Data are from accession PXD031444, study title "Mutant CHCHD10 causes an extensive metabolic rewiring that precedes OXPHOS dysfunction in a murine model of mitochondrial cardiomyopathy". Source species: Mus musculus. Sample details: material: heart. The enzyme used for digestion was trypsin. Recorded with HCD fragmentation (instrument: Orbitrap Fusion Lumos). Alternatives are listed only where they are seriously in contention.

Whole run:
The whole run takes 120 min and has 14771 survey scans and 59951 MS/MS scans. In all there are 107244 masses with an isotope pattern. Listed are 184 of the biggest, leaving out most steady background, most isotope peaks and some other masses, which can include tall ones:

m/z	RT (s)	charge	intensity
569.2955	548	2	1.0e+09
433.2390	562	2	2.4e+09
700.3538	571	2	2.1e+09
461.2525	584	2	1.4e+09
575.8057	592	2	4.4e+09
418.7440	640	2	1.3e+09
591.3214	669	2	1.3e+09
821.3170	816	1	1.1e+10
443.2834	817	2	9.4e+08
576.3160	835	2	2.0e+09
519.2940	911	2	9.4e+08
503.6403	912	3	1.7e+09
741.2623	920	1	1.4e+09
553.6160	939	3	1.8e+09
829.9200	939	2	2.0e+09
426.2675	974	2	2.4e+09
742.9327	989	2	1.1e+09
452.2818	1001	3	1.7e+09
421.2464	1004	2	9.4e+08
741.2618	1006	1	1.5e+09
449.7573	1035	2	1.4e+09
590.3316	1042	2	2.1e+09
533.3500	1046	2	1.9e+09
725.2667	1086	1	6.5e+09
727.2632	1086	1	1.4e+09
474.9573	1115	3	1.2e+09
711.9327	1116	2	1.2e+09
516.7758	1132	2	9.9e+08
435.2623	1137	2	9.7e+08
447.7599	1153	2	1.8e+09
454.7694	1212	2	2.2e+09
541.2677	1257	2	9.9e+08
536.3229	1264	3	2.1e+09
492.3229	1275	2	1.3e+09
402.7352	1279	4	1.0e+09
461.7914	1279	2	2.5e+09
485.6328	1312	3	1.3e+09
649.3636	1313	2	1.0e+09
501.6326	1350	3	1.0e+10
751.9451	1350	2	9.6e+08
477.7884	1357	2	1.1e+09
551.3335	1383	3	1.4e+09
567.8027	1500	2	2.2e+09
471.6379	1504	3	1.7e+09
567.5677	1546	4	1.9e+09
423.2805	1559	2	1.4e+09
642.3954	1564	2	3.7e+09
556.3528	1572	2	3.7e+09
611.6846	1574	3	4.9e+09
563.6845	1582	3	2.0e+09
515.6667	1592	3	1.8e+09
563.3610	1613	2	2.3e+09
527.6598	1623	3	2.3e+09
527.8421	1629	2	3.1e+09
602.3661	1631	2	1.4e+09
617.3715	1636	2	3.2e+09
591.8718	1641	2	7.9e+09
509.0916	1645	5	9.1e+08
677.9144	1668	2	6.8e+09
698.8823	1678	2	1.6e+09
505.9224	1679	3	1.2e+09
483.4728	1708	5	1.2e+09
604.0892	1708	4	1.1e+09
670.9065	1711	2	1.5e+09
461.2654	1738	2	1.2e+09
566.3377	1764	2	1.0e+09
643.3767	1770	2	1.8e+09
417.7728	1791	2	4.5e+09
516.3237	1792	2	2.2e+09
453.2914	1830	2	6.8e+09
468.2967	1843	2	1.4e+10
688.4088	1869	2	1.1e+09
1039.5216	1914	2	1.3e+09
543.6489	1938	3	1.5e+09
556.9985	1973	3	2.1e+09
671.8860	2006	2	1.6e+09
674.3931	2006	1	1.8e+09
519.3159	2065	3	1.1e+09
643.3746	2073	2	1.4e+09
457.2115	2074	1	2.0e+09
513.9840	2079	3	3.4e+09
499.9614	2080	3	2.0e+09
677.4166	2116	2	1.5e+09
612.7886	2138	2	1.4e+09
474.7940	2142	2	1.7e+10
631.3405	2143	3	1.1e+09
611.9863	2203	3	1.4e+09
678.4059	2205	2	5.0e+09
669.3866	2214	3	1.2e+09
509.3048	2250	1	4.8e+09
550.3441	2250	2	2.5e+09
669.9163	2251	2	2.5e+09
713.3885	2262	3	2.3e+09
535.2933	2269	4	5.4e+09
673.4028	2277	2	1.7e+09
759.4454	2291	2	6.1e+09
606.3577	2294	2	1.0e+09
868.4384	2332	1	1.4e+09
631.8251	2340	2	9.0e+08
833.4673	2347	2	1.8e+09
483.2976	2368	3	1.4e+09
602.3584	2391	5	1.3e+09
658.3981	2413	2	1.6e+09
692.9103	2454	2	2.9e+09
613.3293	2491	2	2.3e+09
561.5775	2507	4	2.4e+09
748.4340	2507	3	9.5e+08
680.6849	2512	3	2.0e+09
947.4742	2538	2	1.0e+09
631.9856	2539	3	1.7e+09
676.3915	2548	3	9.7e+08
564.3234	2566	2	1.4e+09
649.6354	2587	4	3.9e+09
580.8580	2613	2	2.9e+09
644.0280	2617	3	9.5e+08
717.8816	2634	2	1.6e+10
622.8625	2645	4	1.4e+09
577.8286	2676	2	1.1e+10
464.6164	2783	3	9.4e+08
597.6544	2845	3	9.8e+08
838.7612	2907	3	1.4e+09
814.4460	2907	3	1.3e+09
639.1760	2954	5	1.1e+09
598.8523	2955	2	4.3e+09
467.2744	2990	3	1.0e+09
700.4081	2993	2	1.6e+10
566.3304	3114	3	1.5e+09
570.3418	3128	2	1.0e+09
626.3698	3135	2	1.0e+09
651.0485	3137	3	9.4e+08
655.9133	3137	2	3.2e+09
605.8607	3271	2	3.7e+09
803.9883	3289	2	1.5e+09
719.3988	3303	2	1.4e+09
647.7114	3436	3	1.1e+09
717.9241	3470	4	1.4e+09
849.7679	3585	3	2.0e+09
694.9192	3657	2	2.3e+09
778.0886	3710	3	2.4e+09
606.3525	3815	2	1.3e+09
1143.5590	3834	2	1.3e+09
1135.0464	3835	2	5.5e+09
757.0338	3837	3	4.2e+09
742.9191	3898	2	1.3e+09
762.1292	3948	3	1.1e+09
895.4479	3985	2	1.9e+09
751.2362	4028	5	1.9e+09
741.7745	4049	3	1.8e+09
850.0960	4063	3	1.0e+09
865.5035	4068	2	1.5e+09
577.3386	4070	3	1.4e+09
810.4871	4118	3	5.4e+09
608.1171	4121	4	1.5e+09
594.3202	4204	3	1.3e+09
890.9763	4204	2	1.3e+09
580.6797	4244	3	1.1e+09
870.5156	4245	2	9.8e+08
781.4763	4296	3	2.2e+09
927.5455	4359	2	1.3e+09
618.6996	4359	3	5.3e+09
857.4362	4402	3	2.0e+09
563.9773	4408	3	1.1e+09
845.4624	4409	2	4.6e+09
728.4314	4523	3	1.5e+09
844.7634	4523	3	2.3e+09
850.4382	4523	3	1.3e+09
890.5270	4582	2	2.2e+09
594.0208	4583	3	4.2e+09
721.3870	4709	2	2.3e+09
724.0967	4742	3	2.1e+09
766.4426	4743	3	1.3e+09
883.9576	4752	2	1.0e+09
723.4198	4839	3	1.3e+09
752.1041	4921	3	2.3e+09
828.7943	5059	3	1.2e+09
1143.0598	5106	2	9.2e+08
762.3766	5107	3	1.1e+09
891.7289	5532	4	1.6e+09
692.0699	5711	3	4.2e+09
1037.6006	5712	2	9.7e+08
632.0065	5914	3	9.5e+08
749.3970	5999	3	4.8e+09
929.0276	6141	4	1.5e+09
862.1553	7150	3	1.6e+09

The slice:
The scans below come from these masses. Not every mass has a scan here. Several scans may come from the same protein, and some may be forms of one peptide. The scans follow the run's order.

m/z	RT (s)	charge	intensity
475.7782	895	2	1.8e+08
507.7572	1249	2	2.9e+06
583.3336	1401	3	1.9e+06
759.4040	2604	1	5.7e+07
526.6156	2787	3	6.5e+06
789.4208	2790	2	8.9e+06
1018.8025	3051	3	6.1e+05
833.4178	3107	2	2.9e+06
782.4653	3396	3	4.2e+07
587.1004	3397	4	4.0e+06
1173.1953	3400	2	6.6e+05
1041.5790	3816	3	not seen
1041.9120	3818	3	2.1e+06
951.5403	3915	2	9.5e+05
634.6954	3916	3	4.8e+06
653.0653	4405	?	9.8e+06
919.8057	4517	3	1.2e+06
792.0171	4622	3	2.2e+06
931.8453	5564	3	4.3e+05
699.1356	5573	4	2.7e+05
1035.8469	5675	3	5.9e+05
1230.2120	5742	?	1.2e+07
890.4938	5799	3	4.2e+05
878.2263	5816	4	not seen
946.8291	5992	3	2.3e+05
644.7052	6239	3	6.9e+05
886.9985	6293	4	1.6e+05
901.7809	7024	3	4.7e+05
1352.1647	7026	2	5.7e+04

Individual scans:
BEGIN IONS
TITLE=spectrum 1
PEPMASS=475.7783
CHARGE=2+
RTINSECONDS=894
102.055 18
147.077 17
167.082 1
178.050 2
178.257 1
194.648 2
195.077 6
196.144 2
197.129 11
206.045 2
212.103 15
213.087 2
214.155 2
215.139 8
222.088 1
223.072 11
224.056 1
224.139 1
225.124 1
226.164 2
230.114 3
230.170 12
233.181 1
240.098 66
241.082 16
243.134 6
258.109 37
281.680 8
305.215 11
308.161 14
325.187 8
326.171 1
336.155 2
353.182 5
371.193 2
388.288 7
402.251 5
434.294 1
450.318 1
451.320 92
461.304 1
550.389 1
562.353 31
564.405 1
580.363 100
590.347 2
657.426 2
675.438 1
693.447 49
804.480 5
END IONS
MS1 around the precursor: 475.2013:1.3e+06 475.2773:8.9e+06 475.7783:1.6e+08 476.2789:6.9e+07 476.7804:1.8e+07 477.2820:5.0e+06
Peptide: no peptide assigned

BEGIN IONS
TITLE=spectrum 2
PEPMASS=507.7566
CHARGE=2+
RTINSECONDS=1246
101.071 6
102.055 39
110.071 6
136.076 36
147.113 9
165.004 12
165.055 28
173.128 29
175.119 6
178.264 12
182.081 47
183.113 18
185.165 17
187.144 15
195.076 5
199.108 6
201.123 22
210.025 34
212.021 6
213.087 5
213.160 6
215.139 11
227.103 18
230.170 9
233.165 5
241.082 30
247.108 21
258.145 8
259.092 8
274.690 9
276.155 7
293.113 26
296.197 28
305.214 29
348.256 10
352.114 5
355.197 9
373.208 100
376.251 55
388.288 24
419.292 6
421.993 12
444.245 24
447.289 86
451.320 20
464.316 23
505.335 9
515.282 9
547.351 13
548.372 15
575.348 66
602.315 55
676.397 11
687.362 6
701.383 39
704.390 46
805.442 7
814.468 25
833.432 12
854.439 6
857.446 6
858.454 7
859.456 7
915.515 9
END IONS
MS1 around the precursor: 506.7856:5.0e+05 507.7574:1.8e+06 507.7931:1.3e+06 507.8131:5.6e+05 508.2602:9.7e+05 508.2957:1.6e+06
Peptide: unknown

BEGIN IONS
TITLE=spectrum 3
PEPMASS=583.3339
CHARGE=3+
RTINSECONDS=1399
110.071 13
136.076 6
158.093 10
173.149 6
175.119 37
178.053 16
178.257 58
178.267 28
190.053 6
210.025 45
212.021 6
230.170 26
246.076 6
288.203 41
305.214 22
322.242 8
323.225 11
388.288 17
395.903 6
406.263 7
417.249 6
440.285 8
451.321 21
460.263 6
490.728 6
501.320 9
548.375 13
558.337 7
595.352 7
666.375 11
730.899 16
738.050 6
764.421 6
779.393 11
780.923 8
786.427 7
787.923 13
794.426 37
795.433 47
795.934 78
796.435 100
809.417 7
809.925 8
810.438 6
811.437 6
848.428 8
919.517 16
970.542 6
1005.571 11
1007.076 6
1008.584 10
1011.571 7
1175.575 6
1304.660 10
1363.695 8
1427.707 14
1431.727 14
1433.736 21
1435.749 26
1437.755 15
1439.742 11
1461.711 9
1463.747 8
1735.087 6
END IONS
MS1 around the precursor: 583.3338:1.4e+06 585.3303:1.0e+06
Peptide: (tmtpro)-TYK(tmtpro)NSEELR - 90%
Ion assignments: imm. Y = 136.076 | y1-NH3 = 158.093 | y1 = 175.119 | y2 = 288.203 | cleaved tag = 305.214 | b1 = 406.263 | y3 = 417.249 | b3²⁺ = 501.320 | b4²⁺ = 558.337 | b6²⁺ = 666.375 | b7²⁺ = 730.899

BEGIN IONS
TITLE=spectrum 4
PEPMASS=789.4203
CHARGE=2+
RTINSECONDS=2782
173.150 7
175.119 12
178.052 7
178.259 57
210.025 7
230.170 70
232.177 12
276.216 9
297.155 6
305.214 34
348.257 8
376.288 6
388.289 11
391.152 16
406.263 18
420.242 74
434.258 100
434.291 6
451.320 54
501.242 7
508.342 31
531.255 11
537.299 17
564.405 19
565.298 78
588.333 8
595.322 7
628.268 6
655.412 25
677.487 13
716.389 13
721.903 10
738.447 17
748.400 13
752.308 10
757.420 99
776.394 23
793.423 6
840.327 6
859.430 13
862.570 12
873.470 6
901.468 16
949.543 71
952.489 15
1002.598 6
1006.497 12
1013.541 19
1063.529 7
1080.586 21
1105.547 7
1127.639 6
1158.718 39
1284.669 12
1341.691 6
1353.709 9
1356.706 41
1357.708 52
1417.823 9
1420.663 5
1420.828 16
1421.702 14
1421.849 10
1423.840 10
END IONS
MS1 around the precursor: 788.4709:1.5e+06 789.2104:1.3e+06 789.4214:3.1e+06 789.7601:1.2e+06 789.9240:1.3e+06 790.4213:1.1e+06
Peptide: (tmtpro)-EMPNM(ox)FGK(tmtpro) - 99%
Ion assignments: cleaved tag = 305.214 | a1 = 406.263 | b1 = 434.258 | y1-NH3 = 434.291 | y1 = 451.320 | y2 = 508.342 | a2 = 537.299 | b2 = 565.298 | y3 = 655.412 | y4-CH4SO = 738.447 | a4 = 748.400 | parent-CH4SO²⁺ = 757.420 | b4 = 776.394 | b5-CH4SO = 859.430 | y6-CH4SO = 949.543 | b6-CH4SO = 1006.497 | y6 = 1013.541 | y7-CH4SO = 1080.586
Further peaks fit a co-eluting peptide: (tmtpro)-DPAQGQLLK(tmtpro)/2 at m/z 789.48, with y2 = 564.405 | b3 = 588.333 | y3 = 677.487 | b4 = 716.389 | y5 = 862.570 | b6 = 901.468 | b8 = 1127.639 | y8 = 1158.718

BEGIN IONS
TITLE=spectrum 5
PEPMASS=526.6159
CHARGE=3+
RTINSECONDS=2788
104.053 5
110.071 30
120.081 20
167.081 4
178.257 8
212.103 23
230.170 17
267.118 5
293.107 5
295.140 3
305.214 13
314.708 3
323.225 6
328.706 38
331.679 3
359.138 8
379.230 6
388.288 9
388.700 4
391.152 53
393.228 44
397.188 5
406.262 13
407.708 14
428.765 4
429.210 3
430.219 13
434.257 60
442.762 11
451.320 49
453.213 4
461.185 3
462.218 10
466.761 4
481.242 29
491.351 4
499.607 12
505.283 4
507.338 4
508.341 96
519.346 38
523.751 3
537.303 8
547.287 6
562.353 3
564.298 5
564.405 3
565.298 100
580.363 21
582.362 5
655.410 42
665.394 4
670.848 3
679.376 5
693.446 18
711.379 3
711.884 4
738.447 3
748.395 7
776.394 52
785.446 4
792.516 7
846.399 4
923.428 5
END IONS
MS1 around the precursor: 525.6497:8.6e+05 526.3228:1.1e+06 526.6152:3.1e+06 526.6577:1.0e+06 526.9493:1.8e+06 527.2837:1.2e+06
The same neutral mass as scan 4, at another charge and at about the same time. Shared peaks include that scan's b1, b2, b4, y1, y2 and y3.
Peptide: (tmtpro)-EMPNM(ox)FGK(tmtpro) - 99%
Ion assignments: imm. M = 104.053 | imm. F = 120.081 | int PN = 212.103 | cleaved tag = 305.214 | int PNM(ox) = 359.138 | a1 = 406.262 | b1 = 434.257 | y1 = 451.320 | parent-CH4SO³⁺ = 505.283 | y2 = 508.341 | a2 = 537.303 | b2-H2O = 547.287 | b2 = 565.298 | y3 = 655.410 | y4-CH4SO = 738.447 | a4 = 748.395 | b4 = 776.394 | b5 = 923.428

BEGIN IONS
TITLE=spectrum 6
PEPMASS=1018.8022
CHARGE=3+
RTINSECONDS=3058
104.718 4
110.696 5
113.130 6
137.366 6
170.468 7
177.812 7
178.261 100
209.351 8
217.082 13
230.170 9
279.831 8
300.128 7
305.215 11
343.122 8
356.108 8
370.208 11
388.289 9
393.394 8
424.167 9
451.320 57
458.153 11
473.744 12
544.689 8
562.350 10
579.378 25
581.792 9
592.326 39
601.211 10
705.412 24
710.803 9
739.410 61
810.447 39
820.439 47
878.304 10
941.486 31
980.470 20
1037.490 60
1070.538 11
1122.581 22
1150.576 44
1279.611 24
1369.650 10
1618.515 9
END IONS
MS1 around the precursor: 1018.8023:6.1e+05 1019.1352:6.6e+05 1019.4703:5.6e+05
Peptide: (tmtpro)-GTELDC(cam)GIETDSGTDEEMAC(cam)QK(tmtpro) - 99%
Ion assignments: int TD = 217.082 | cleaved tag = 305.215 | y3²⁺ = 370.208 | y1 = 451.320 | y2-NH3 = 562.350 | y2 = 579.378 | b3 = 592.326 | b4 = 705.412 | y3 = 739.410 | y4 = 810.447 | b5 = 820.439 | y5 = 941.486 | b6 = 980.470 | b7 = 1037.490 | y6 = 1070.538 | a8 = 1122.581 | b8 = 1150.576 | b9 = 1279.611

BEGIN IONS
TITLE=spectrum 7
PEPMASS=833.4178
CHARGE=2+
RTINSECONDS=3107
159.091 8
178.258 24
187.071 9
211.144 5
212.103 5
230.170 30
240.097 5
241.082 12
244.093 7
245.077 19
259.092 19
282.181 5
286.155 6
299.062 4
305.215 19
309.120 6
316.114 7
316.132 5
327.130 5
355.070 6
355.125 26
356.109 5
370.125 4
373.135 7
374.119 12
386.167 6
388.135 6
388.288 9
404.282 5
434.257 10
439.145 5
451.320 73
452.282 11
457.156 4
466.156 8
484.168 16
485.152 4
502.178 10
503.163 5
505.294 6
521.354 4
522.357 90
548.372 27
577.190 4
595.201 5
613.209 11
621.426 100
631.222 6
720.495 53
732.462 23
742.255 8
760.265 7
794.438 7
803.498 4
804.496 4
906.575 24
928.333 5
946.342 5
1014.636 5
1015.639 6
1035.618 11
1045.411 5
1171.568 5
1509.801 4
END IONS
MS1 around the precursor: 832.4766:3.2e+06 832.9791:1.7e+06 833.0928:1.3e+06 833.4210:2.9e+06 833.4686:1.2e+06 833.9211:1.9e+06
Peptide: EGADEEEWVVAK(tmtpro) - 99%
Ion assignments: imm. W = 159.091 | b2 = 187.071 | b3-H2O = 240.097 | int EE-H2O = 241.082 | int GAD = 244.093 | int DE = 245.077 | int EE = 259.092 | int WV = 286.155 | cleaved tag = 305.215 | int ADE = 316.114 | int EW = 316.132 | b4-H2O = 355.125 | int DEE-H2O = 356.109 | int EEE-H2O = 370.125 | b4 = 373.135 | int DEE = 374.119 | int EEE = 388.135 | y1 = 451.320 | b5-H2O = 484.168 | b5 = 502.178 | int DEEE = 503.163 | y2 = 522.357 | b6-H2O = 613.209 | y3 = 621.426 | b6 = 631.222 | y4 = 720.495 | b7-H2O = 742.255 | b7 = 760.265 | y5 = 906.575 | b8-H2O = 928.333 | b8 = 946.342 | y6 = 1035.618 | b9 = 1045.411

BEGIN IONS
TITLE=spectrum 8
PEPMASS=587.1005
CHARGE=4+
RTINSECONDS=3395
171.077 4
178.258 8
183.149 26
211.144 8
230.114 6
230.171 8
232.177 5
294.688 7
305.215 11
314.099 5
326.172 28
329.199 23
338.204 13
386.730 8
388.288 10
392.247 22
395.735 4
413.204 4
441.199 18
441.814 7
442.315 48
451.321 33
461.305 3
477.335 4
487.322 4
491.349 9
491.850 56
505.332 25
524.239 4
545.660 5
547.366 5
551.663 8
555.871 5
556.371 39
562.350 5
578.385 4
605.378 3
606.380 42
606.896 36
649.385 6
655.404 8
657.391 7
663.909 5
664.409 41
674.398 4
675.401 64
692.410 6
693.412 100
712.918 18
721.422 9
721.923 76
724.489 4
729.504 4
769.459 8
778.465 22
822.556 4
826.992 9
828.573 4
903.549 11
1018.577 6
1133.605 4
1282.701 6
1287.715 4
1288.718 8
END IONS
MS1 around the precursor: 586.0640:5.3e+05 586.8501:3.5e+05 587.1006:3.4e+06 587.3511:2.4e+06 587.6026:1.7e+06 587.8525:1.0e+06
Peptide: (tmtpro)-SLTSPLDDTEVK(tmtpro)K(tmtpro) - 99%
Ion assignments: int PL-CO = 183.149 | int PL = 211.144 | cleaved tag = 305.215 | int PLD = 326.172 | b1 = 392.247 | int SPLD = 413.204 | int PLDD = 441.199 | y2²⁺ = 442.315 | y1 = 451.321 | a2 = 477.335 | b2-H2O = 487.322 | y3²⁺ = 491.850 | b2 = 505.332 | y4-H2O²⁺ = 547.366 | y9³⁺ = 551.663 | y4²⁺ = 556.371 | a3 = 578.385 | b3 = 606.380 | y5²⁺ = 606.896 | y6-H2O²⁺ = 655.404 | y6²⁺ = 664.409 | b4-H2O = 675.401 | b4 = 693.412 | y7-H2O²⁺ = 712.918 | y7²⁺ = 721.923 | y8-H2O²⁺ = 769.459 | y8²⁺ = 778.465 | y9²⁺ = 826.992 | b6 = 903.549 | b7 = 1018.577 | b8 = 1133.605

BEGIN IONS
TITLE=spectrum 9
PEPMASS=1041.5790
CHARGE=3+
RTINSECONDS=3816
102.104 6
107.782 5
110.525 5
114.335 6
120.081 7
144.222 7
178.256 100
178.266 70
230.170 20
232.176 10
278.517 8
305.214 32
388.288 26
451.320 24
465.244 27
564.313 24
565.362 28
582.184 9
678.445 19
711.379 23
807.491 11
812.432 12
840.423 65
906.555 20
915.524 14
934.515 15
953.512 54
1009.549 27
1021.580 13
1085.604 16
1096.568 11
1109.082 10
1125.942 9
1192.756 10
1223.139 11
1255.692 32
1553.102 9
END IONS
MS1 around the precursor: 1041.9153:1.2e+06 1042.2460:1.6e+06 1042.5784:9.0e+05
Peptide: (tmtpro)-C(cam)VFELPAENAK(tmtpro)PHDVEINK(tmtpro) - 99%
Ion assignments: imm. F = 120.081 | cleaved tag = 305.214 | y1 = 451.320 | b1 = 465.244 | b2 = 564.313 | y2 = 565.362 | y3 = 678.445 | b3 = 711.379 | y4 = 807.491 | a4 = 812.432 | b4 = 840.423 | y5 = 906.555 | int PAENAK(tmtpro) = 915.524 | b11²⁺ = 934.515 | b5 = 953.512 | y6 = 1021.580 | y14²⁺ = 1085.604 | b14²⁺ = 1109.082 | b16²⁺ = 1223.139 | y8 = 1255.692

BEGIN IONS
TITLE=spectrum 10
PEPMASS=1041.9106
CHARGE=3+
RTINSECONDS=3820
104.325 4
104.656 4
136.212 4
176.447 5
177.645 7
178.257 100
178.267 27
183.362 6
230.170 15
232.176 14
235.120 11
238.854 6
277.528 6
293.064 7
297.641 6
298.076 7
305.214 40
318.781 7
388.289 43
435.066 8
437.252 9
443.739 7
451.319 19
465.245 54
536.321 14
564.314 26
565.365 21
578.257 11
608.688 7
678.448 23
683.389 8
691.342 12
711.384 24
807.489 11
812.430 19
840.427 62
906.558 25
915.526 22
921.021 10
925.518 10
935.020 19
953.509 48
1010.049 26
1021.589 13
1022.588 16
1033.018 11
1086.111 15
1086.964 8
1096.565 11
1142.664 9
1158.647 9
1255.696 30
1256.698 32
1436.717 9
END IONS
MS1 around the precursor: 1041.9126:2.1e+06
Relative to scan 9, the neutral mass is about 0.99 Da heavier. The peaks in common include scan 9's b5, y1, y2, y3, y4, y5, y6 and y8. Shifted by that mass, divided by the ion's charge: scan 9's b11²⁺ to 935.020, y14²⁺ to 1086.111.
Peptide: (tmtpro)-C(cam)VFELPAEN(deam)AK(tmtpro)PHDVEINK(tmtpro) - 80%; or (tmtpro)-C(cam)VFELPAENAK(tmtpro)PHDVEINK(tmtpro) picked at isotope +1 - 10%
A deamidated peptide is hard to tell from a heavier isotope of the unmodified one.
Ion assignments, taking the likeliest candidate: int PH = 235.120 | cleaved tag = 305.214 | a1 = 437.252 | y1 = 451.319 | b1 = 465.245 | a2 = 536.321 | b2 = 564.314 | y2 = 565.365 | int PHDVE = 578.257 | y3 = 678.448 | a3 = 683.389 | int PHDVEI = 691.342 | b3 = 711.384 | y4 = 807.489 | a4 = 812.430 | b4 = 840.427 | y5 = 906.558 | a5 = 925.518 | b11²⁺ = 935.020 | b5 = 953.509 | y6 = 1021.589 | y6 isotope = 1022.588 | y14²⁺ = 1086.111 | y15²⁺ = 1142.664 | y7 = 1158.647 | y8 = 1255.696 | y8 isotope = 1256.698 | b10 = 1436.717

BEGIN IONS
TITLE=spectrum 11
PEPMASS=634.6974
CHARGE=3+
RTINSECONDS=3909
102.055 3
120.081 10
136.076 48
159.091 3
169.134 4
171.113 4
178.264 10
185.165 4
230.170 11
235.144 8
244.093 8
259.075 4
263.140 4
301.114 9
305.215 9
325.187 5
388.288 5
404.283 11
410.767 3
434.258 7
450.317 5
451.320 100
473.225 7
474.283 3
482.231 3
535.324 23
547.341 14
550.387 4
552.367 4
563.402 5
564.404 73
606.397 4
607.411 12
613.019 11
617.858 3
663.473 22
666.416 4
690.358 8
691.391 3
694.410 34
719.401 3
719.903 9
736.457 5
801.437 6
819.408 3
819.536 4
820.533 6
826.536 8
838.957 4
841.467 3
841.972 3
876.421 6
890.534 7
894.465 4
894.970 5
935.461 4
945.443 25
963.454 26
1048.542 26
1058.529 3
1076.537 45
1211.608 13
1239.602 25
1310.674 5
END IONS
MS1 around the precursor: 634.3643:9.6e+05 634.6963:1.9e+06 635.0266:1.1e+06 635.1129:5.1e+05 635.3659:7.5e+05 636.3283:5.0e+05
Peptide: RLGFSEEGSLYVLK(tmtpro) - 99%
Ion assignments: imm. E = 102.055 | imm. F = 120.081 | imm. Y = 136.076 | int LG = 171.113 | int YV-CO = 235.144 | int YV = 263.140 | cleaved tag = 305.215 | y1 = 451.320 | b9-H2O²⁺ = 473.225 | b4 = 474.283 | b9²⁺ = 482.231 | y2 = 564.404 | y3 = 663.473 | b6 = 690.358 | y4 = 826.536 | b8 = 876.421 | a9 = 935.461 | b9-H2O = 945.443 | b9 = 963.454 | a10 = 1048.542 | b10-H2O = 1058.529 | b10 = 1076.537 | a11 = 1211.608 | b11 = 1239.602

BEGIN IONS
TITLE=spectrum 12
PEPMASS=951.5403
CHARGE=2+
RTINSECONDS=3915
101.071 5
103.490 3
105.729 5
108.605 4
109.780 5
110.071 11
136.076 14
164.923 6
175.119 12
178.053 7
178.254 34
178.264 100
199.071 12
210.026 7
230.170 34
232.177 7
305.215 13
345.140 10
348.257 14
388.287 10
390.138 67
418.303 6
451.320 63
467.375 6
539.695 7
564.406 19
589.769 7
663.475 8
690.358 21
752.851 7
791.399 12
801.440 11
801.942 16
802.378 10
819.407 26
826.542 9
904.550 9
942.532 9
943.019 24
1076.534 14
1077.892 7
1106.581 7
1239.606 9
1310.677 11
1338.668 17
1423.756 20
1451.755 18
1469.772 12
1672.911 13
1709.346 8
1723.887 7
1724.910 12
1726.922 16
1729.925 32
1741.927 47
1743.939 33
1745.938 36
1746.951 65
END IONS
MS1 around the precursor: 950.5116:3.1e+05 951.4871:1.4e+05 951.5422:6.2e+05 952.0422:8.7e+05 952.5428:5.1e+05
Same neutral mass as scan 11, at another charge and at about the same time. Shared peaks include scan 11's b6, b10, b11, y1, y2, y3 and y4.
Peptide: RLGFSEEGSLYVLK(tmtpro) - 99%
Ion assignments: imm. Y = 136.076 | cleaved tag = 305.215 | y1 = 451.320 | y2 = 564.406 | y3 = 663.475 | b6 = 690.358 | b7-NH3 = 802.378 | b7 = 819.407 | y4 = 826.542 | parent-H2O²⁺ = 942.532 | parent-NH3²⁺ = 943.019 | b10 = 1076.534 | b11 = 1239.606 | a12 = 1310.677 | b12 = 1338.668 | a13 = 1423.756 | b13 = 1451.755

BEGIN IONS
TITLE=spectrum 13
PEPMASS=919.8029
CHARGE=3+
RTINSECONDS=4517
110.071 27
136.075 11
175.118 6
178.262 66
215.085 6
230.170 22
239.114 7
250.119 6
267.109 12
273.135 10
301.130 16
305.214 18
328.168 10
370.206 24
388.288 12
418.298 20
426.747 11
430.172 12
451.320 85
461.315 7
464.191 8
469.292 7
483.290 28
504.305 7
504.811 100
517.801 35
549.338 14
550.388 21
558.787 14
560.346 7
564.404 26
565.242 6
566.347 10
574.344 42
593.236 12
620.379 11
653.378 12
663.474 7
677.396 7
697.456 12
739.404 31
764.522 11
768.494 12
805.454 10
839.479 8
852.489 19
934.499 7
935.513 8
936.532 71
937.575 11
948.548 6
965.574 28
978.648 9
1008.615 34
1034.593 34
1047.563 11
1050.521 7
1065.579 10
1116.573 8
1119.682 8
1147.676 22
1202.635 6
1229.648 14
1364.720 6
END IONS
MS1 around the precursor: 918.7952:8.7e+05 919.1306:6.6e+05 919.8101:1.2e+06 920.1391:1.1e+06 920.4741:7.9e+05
Peptide: (tmtpro)-RYDLLC(triox)LYYHEPVSSDK(tmtpro) - 90%
Ion assignments: imm. H = 110.071 | imm. Y = 136.075 | cleaved tag = 305.214 | b3²⁺ = 370.206 | b4²⁺ = 426.747 | int YHE = 430.172 | y1 = 451.320 | b1 = 461.315 | int YYH = 464.191 | b5²⁺ = 483.290 | b6²⁺ = 558.787 | y2 = 566.347 | int YYHE = 593.236 | y3 = 653.378 | b3 = 739.404 | y5 = 839.479 | b4 = 852.489 | y6 = 936.532 | a5 = 937.575 | b5-NH3 = 948.548 | b5 = 965.574 | y7-H2O = 1047.563 | y7 = 1065.579 | b6 = 1116.573 | y8 = 1202.635 | b7 = 1229.648

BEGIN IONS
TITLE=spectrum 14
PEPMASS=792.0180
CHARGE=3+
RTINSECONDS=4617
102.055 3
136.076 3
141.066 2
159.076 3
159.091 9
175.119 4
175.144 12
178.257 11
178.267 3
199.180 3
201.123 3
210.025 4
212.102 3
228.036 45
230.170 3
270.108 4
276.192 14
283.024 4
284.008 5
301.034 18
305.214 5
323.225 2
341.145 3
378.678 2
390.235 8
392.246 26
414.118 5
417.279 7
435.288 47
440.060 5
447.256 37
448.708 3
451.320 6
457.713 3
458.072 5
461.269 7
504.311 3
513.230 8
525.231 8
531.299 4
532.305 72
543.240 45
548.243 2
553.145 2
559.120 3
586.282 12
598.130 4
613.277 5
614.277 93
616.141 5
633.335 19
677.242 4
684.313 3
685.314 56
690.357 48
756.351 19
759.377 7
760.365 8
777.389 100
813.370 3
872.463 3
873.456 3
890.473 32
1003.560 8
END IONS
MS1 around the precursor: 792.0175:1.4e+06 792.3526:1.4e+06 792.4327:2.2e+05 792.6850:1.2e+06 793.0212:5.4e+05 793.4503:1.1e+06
Peptide: no confident match

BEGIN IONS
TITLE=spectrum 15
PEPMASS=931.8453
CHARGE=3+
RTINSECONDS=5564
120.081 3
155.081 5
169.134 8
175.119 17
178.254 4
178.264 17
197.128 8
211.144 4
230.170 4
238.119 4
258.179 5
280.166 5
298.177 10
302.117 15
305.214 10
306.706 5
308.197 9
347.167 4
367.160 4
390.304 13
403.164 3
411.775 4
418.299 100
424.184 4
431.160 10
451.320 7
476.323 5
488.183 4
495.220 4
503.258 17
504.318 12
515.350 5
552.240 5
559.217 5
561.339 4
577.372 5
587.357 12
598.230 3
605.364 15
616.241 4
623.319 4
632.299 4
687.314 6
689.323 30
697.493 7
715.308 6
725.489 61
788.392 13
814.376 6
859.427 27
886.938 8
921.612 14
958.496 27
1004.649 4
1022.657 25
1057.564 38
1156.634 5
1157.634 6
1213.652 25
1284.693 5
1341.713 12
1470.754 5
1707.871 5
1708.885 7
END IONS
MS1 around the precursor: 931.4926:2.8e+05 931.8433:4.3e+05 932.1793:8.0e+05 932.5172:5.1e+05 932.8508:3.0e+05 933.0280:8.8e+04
Peptide: (tmtpro)-LPPLPVTPGM(ox)EGAGVVVAVGEGVGDR - 99%
Ion assignments: int PG = 155.081 | int PV-CO = 169.134 | y1 = 175.119 | int PV = 197.128 | int PL = 211.144 | int PVT-H2O = 280.166 | int PVT = 298.177 | int PGM(ox) = 302.117 | cleaved tag = 305.214 | int PPL = 308.197 | y3 = 347.167 | a1 = 390.304 | int TPGM(ox) = 403.164 | b1 = 418.299 | int PGM(ox)E = 431.160 | int PGM(ox)EG = 488.183 | y5 = 503.258 | int PPLPV = 504.318 | b2 = 515.350 | int PGM(ox)EGA = 559.217 | int PPLPVT = 605.364 | y6 = 632.299 | y7 = 689.323 | a4 = 697.493 | b4 = 725.489 | y8 = 788.392 | y9 = 859.427 | b6 = 921.612 | y10 = 958.496 | b7-H2O = 1004.649 | b7 = 1022.657 | y11 = 1057.564 | y12 = 1156.634 | y12 isotope = 1157.634 | y13 = 1213.652 | y14 = 1284.693 | y15 = 1341.713 | y16 = 1470.754 | y19-CH4SO = 1707.871 | y19-CH4SO isotope = 1708.885

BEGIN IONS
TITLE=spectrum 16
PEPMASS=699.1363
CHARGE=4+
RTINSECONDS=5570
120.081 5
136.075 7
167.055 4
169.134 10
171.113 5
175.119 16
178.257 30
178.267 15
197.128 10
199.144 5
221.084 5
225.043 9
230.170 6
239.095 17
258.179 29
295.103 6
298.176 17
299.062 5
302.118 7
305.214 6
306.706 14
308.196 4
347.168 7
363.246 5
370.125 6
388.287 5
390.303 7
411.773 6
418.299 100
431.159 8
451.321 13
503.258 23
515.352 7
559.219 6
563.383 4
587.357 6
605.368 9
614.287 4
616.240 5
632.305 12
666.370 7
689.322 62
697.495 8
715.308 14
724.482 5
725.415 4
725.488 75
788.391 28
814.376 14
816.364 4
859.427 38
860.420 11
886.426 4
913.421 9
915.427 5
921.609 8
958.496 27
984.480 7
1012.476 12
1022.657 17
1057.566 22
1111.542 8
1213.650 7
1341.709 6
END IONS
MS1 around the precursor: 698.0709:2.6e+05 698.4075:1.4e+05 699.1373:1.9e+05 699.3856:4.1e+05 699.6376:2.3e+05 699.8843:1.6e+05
Same neutral mass as scan 15, at another charge and at about the same time. The peaks in common include scan 15's y6, y7, y8, y9, y10, y11, y13 and y15.
Peptide: (tmtpro)-LPPLPVTPGM(ox)EGAGVVVAVGEGVGDR - 98%
Ion assignments: int PV-CO = 169.134 | int VA = 171.113 | y1 = 175.119 | int PV = 197.128 | int VV = 199.144 | int PVT = 298.176 | int PGM(ox) = 302.118 | cleaved tag = 305.214 | int PPL = 308.196 | y3 = 347.168 | a1 = 390.303 | b1 = 418.299 | int PGM(ox)E = 431.159 | y5 = 503.258 | b2 = 515.352 | int PGM(ox)EGA = 559.219 | int PPLPVT = 605.368 | y6-H2O = 614.287 | y6 = 632.305 | y7 = 689.322 | a4 = 697.495 | b4 = 725.488 | y8 = 788.391 | y9 = 859.427 | b6 = 921.609 | y10 = 958.496 | b7 = 1022.657 | y11 = 1057.566 | y13 = 1213.650 | y15 = 1341.709

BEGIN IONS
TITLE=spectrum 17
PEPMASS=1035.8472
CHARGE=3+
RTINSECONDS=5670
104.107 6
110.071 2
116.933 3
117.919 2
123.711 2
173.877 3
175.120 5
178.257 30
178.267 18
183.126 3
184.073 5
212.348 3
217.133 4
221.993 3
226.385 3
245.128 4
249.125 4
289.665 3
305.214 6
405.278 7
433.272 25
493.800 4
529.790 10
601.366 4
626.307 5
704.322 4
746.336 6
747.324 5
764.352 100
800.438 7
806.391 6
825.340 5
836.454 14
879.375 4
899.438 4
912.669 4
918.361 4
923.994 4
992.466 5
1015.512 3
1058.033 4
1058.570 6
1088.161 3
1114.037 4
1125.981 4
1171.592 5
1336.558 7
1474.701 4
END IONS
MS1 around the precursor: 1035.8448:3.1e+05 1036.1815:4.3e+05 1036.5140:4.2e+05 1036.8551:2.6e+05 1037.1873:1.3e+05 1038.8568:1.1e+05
Peptide: (tmtpro)-QPAWRDPLSPFAVGGDDLDPFGC(cam)QR - 90%
Ion assignments: y1 = 175.120 | int PF-CO = 217.133 | int PF = 245.128 | cleaved tag = 305.214 | a1 = 405.278 | b1 = 433.272 | b6²⁺ = 529.790 | b3 = 601.366 | int PAWRD = 626.307 | y6-NH3 = 747.324 | y6 = 764.352 | b11²⁺ = 800.438 | y7 = 879.375 | y8 = 992.466 | b6 = 1058.570 | b19²⁺ = 1171.592 | y12 = 1336.558

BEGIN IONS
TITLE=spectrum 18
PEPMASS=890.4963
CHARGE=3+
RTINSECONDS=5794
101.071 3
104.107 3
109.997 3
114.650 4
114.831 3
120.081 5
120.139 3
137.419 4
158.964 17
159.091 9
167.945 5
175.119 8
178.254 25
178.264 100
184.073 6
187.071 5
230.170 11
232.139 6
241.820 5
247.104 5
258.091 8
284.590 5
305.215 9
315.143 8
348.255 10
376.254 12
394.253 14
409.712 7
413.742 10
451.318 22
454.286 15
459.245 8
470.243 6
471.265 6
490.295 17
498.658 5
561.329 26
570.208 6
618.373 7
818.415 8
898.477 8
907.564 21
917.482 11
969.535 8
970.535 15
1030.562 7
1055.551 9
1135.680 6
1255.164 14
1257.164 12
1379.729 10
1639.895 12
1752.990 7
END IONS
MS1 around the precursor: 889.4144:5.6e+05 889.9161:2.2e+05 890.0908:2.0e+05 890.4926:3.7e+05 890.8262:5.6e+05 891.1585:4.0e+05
Peptide: (tmtpro)-ANAPC(cam)VIFIDELDSVGGK(tmtpro)R - 99%
Ion assignments: imm. F = 120.081 | y1 = 175.119 | cleaved tag = 305.215 | a1 = 348.255 | b1 = 376.254 | y6²⁺ = 454.286 | int PC(cam)VI = 470.243 | b2 = 490.295 | b3 = 561.329 | b5 = 818.415 | y6 = 907.564 | b6 = 917.482 | b7 = 1030.562 | y8 = 1135.680 | y12 = 1639.895 | y13 = 1752.990

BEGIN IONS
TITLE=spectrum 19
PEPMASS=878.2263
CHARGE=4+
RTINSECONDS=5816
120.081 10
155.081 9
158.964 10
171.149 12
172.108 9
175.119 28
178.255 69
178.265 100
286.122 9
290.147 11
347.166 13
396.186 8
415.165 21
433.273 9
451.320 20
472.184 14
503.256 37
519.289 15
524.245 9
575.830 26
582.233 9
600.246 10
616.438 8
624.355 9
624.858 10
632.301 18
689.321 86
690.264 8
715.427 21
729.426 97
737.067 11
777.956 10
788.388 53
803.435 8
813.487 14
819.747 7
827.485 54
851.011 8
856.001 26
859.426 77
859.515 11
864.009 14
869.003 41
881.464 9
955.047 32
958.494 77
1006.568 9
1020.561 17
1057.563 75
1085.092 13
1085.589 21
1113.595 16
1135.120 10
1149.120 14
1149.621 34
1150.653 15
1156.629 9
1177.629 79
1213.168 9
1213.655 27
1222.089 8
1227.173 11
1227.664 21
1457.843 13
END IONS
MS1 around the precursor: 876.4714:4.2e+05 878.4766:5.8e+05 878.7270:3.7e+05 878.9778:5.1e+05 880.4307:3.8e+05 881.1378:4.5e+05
Compared with scan 16, the neutral mass is about 716.36 Da heavier. Shared peaks include scan 16's y5, y6, y7, y8, y9, y10, y11 and y13.
Peptide: (tmtpro)-QGLYDRLPPLPVTPGMEGAGVVVAVGEGVGDR - 99%
Ion assignments: int PG = 155.081 | y1 = 175.119 | int PGM = 286.122 | y2 = 290.147 | y3 = 347.166 | int PGME = 415.165 | b1 = 433.273 | int PGMEG = 472.184 | y5 = 503.256 | b6²⁺ = 519.289 | b7²⁺ = 575.830 | b8²⁺ = 624.355 | b8²⁺ isotope = 624.858 | y6 = 632.301 | y7 = 689.321 | b10²⁺ = 729.426 | b11²⁺ = 777.956 | y8 = 788.388 | b12²⁺ = 827.485 | y9 = 859.426 | b13-H2O²⁺ = 869.003 | b5 = 881.464 | b15²⁺ = 955.047 | y10 = 958.494 | b16²⁺ = 1020.561 | y11 = 1057.563 | b17²⁺ = 1085.092 | b17²⁺ isotope = 1085.589 | b18²⁺ = 1113.595 | b19²⁺ = 1149.120 | b19²⁺ isotope = 1149.621 | b7 = 1150.653 | y12 = 1156.629 | b20²⁺ = 1177.629 | y13 = 1213.655 | b21²⁺ = 1227.173 | b10 = 1457.843

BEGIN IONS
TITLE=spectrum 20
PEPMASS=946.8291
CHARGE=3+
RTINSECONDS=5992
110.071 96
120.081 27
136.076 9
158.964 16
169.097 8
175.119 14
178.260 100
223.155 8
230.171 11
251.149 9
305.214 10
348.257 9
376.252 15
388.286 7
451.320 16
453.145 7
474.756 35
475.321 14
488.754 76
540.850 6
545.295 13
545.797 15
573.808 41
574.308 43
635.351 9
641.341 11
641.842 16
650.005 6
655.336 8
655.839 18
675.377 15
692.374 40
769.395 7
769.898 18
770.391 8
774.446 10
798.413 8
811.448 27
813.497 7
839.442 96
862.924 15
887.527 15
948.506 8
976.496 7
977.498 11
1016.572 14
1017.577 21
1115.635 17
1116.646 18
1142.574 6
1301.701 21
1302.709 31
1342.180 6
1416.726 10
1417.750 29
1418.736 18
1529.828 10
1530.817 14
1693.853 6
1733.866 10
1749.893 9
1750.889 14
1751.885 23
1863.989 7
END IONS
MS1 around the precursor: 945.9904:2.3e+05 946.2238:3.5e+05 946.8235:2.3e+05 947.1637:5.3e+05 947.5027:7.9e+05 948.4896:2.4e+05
Peptide: (tmtpro)-AVC(cam)GFHLGYLDGEVELVNSVVTR - 99%
Ion assignments: imm. H = 110.071 | imm. F = 120.081 | imm. Y = 136.076 | y1 = 175.119 | int HL-CO = 223.155 | int HL = 251.149 | cleaved tag = 305.214 | a1 = 348.257 | b1 = 376.252 | b2 = 475.321 | b6²⁺ = 488.754 | b7²⁺ = 545.295 | b7²⁺ isotope = 545.797 | b8²⁺ = 573.808 | b8²⁺ isotope = 574.308 | b3 = 635.351 | b9²⁺ = 655.336 | y6 = 675.377 | b4 = 692.374 | b11²⁺ = 769.395 | y7 = 774.446 | a5 = 811.448 | b5 = 839.442 | y8 = 887.527 | a6 = 948.506 | b6 = 976.496 | y9 = 1016.572 | y10 = 1115.635 | y10 isotope = 1116.646 | y12 = 1301.701 | y12 isotope = 1302.709 | y13 = 1416.726 | y14 = 1529.828 | y16 = 1749.893 | y16 isotope = 1750.889 | y16 2nd isotope = 1751.885

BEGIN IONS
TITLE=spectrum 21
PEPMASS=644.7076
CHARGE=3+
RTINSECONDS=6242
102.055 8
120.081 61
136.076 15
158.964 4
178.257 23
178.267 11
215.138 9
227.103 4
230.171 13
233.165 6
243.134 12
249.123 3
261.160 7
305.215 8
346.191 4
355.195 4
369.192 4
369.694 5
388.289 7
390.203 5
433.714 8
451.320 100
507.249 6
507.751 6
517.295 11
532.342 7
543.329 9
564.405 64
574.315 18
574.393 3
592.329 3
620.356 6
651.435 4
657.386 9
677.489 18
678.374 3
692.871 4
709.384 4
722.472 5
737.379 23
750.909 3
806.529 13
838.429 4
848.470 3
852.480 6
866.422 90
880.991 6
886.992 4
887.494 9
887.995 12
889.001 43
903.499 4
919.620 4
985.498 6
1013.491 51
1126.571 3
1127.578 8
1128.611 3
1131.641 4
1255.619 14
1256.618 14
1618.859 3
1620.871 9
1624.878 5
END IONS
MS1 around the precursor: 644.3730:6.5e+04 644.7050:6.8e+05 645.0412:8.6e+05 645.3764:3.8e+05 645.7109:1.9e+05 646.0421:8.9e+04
Peptide: (tmtpro)-PDGYEFLEILK(tmtpro) - 99%
Ion assignments: imm. E = 102.055 | imm. F = 120.081 | imm. Y = 136.076 | int LE-CO = 215.138 | int FL-CO = 233.165 | int LE = 243.134 | int FL = 261.160 | cleaved tag = 305.215 | int EFL = 390.203 | y1 = 451.320 | b2 = 517.295 | y2 = 564.405 | b3 = 574.315 | y3 = 677.489 | a4 = 709.384 | b4 = 737.379 | y4 = 806.529 | a5 = 838.429 | b5 = 866.422 | y5 = 919.620 | a6 = 985.498 | b6 = 1013.491 | b7 = 1126.571 | b8 = 1255.619 | b8 isotope = 1256.618

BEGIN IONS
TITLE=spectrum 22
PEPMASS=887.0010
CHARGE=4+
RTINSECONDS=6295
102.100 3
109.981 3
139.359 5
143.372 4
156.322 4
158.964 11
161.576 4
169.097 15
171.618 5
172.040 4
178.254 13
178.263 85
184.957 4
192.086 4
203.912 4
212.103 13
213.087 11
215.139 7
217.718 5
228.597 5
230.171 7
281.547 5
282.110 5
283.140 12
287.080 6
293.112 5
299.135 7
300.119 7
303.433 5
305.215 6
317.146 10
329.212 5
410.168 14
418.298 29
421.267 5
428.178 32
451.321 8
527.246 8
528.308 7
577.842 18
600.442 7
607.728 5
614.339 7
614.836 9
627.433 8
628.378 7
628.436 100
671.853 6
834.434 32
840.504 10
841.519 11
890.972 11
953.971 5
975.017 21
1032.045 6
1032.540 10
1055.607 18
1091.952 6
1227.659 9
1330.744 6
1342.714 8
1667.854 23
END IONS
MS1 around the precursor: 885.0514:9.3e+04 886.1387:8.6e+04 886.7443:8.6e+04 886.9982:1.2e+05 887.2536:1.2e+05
Peptide: (tmtpro)-LPIPDSQVLTINPALPVEDAAEDYARK(tmtpro) picked at isotope +1 - 85%
Ion assignments: int PA = 169.097 | int NP = 212.103 | int PD = 213.087 | int LT = 215.139 | int PDS-H2O = 282.110 | int NPA = 283.140 | int PDS = 300.119 | cleaved tag = 305.215 | b1 = 418.298 | y4²⁺ = 421.267 | int PDSQ = 428.178 | y1 = 451.321 | int PDSQV = 527.246 | a3 = 600.442 | y8²⁺ = 614.339 | y8²⁺ isotope = 614.836 | b3 = 628.436 | y9²⁺ = 671.853 | y12²⁺ = 834.434 | b5 = 840.504 | y4 = 841.519 | y13²⁺ = 890.972 | y15²⁺ = 975.017 | y16²⁺ = 1032.045 | y16²⁺ isotope = 1032.540 | b7 = 1055.607 | y8 = 1227.659 | y9 = 1342.714 | y12 = 1667.854

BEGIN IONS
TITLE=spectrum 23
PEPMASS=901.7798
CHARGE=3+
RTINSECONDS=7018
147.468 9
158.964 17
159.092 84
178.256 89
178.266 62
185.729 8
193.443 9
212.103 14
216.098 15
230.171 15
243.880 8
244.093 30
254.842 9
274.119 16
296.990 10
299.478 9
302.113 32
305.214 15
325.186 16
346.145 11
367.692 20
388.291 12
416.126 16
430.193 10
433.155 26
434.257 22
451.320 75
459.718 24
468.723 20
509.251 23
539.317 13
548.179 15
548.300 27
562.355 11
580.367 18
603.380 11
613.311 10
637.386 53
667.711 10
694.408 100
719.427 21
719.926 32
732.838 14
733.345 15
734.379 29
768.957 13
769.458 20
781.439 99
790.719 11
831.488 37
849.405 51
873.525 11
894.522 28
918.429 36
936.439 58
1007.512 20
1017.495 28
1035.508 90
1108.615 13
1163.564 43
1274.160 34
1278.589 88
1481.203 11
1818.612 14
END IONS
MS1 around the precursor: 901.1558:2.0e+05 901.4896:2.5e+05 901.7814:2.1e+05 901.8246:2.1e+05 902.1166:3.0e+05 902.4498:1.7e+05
Peptide: (tmtpro)-EGGWDSVQDWMDVLSGGEK(tmtpro) - 99%
Ion assignments: imm. W = 159.092 | int QD-CO = 216.098 | int QD = 244.093 | int WD-CO = 274.119 | int WD = 302.113 | cleaved tag = 305.214 | int MDV = 346.145 | int DSVQ = 430.193 | int DWM = 433.155 | b1 = 434.257 | y1 = 451.320 | int DWMD = 548.179 | b3 = 548.300 | y2-H2O = 562.355 | y2 = 580.367 | y3 = 637.386 | y4 = 694.408 | b4 = 734.379 | y5 = 781.439 | b5 = 849.405 | y6 = 894.522 | b6-H2O = 918.429 | b6 = 936.439 | a7 = 1007.512 | b7-H2O = 1017.495 | b7 = 1035.508 | y8 = 1108.615 | b8 = 1163.564 | b9 = 1278.589

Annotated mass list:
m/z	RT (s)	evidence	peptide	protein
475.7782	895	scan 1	no label	-
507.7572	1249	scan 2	no label	-
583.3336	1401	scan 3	(tmtpro)-TYK(tmtpro)NSEELR	Psmf1
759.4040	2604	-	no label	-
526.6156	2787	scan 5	(tmtpro)-EMPNM(ox)FGK(tmtpro)	Ehd4
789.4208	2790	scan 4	(tmtpro)-EMPNM(ox)FGK(tmtpro)	Ehd4
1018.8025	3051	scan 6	(tmtpro)-GTELDC(cam)GIETDSGTDEEMAC(cam)QK(tmtpro)	Casp3
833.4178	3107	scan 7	EGADEEEWVVAK(tmtpro)	Ehd4
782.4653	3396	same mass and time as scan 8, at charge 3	(tmtpro)-SLTSPLDDTEVK(tmtpro)K(tmtpro)	Vapb
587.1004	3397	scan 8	(tmtpro)-SLTSPLDDTEVK(tmtpro)K(tmtpro)	Vapb
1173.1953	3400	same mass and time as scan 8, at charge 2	(tmtpro)-SLTSPLDDTEVK(tmtpro)K(tmtpro)	Vapb
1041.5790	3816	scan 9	(tmtpro)-C(cam)VFELPAENAK(tmtpro)PHDVEINK(tmtpro)	Vapb
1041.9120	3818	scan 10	(tmtpro)-C(cam)VFELPAEN(deam)AK(tmtpro)PHDVEINK(tmtpro) (uncertain)	Vapb
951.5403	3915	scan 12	RLGFSEEGSLYVLK(tmtpro)	Casq2
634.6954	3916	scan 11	RLGFSEEGSLYVLK(tmtpro)	Casq2
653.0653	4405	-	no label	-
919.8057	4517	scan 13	(tmtpro)-RYDLLC(triox)LYYHEPVSSDK(tmtpro)	Casq2
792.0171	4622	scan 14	no label	-
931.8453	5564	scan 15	(tmtpro)-LPPLPVTPGM(ox)EGAGVVVAVGEGVGDR	Vat1
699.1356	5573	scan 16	(tmtpro)-LPPLPVTPGM(ox)EGAGVVVAVGEGVGDR	Vat1
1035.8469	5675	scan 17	(tmtpro)-QPAWRDPLSPFAVGGDDLDPFGC(cam)QR	Psmf1
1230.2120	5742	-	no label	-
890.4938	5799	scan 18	(tmtpro)-ANAPC(cam)VIFIDELDSVGGK(tmtpro)R	Yme1l1
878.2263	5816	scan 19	(tmtpro)-QGLYDRLPPLPVTPGMEGAGVVVAVGEGVGDR	Vat1
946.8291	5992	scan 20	(tmtpro)-AVC(cam)GFHLGYLDGEVELVNSVVTR	Vat1
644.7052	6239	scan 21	(tmtpro)-PDGYEFLEILK(tmtpro)	Casq2
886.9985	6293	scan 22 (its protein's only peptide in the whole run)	(tmtpro)-LPIPDSQVLTINPALPVEDAAEDYARK(tmtpro) picked at isotope +1	Pgls (rests on one peptide)
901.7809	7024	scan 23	(tmtpro)-EGGWDSVQDWMDVLSGGEK(tmtpro)	Abcd3
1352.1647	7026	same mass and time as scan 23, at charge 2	(tmtpro)-EGGWDSVQDWMDVLSGGEK(tmtpro)	Abcd3

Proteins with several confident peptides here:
- Scans 3 and 17: 2 peptides of Proteasome inhibitor PI31 subunit (Psmf1, Q8BHL8). These scans cover residues 123-131 and 181-205 of its 271 residues.
- Scans 4, 5 and 7: 2 peptides of EH domain-containing protein 4 (Ehd4, Q9EQP2). These scans cover residues 320-327 and 435-446 of its 541 residues.
- Scans 8, 9 and 10: 2 peptides of Vesicle-associated membrane protein-associated protein B (Vapb, Q9QY76). These scans cover residues 121-139 and 156-168 of its 243 residues.
- Scans 11, 12, 13 and 21: 3 peptides of Calsequestrin-2 (Casq2, O09161). These scans cover residues 48-64, 105-118 and 279-289 of its 415 residues.
- Scans 15, 16, 19 and 20: 3 peptides of Synaptic vesicle membrane protein VAT-1 homolog (Vat1, Q62465). These scans cover residues 110-141 and 335-357 of its 406 residues.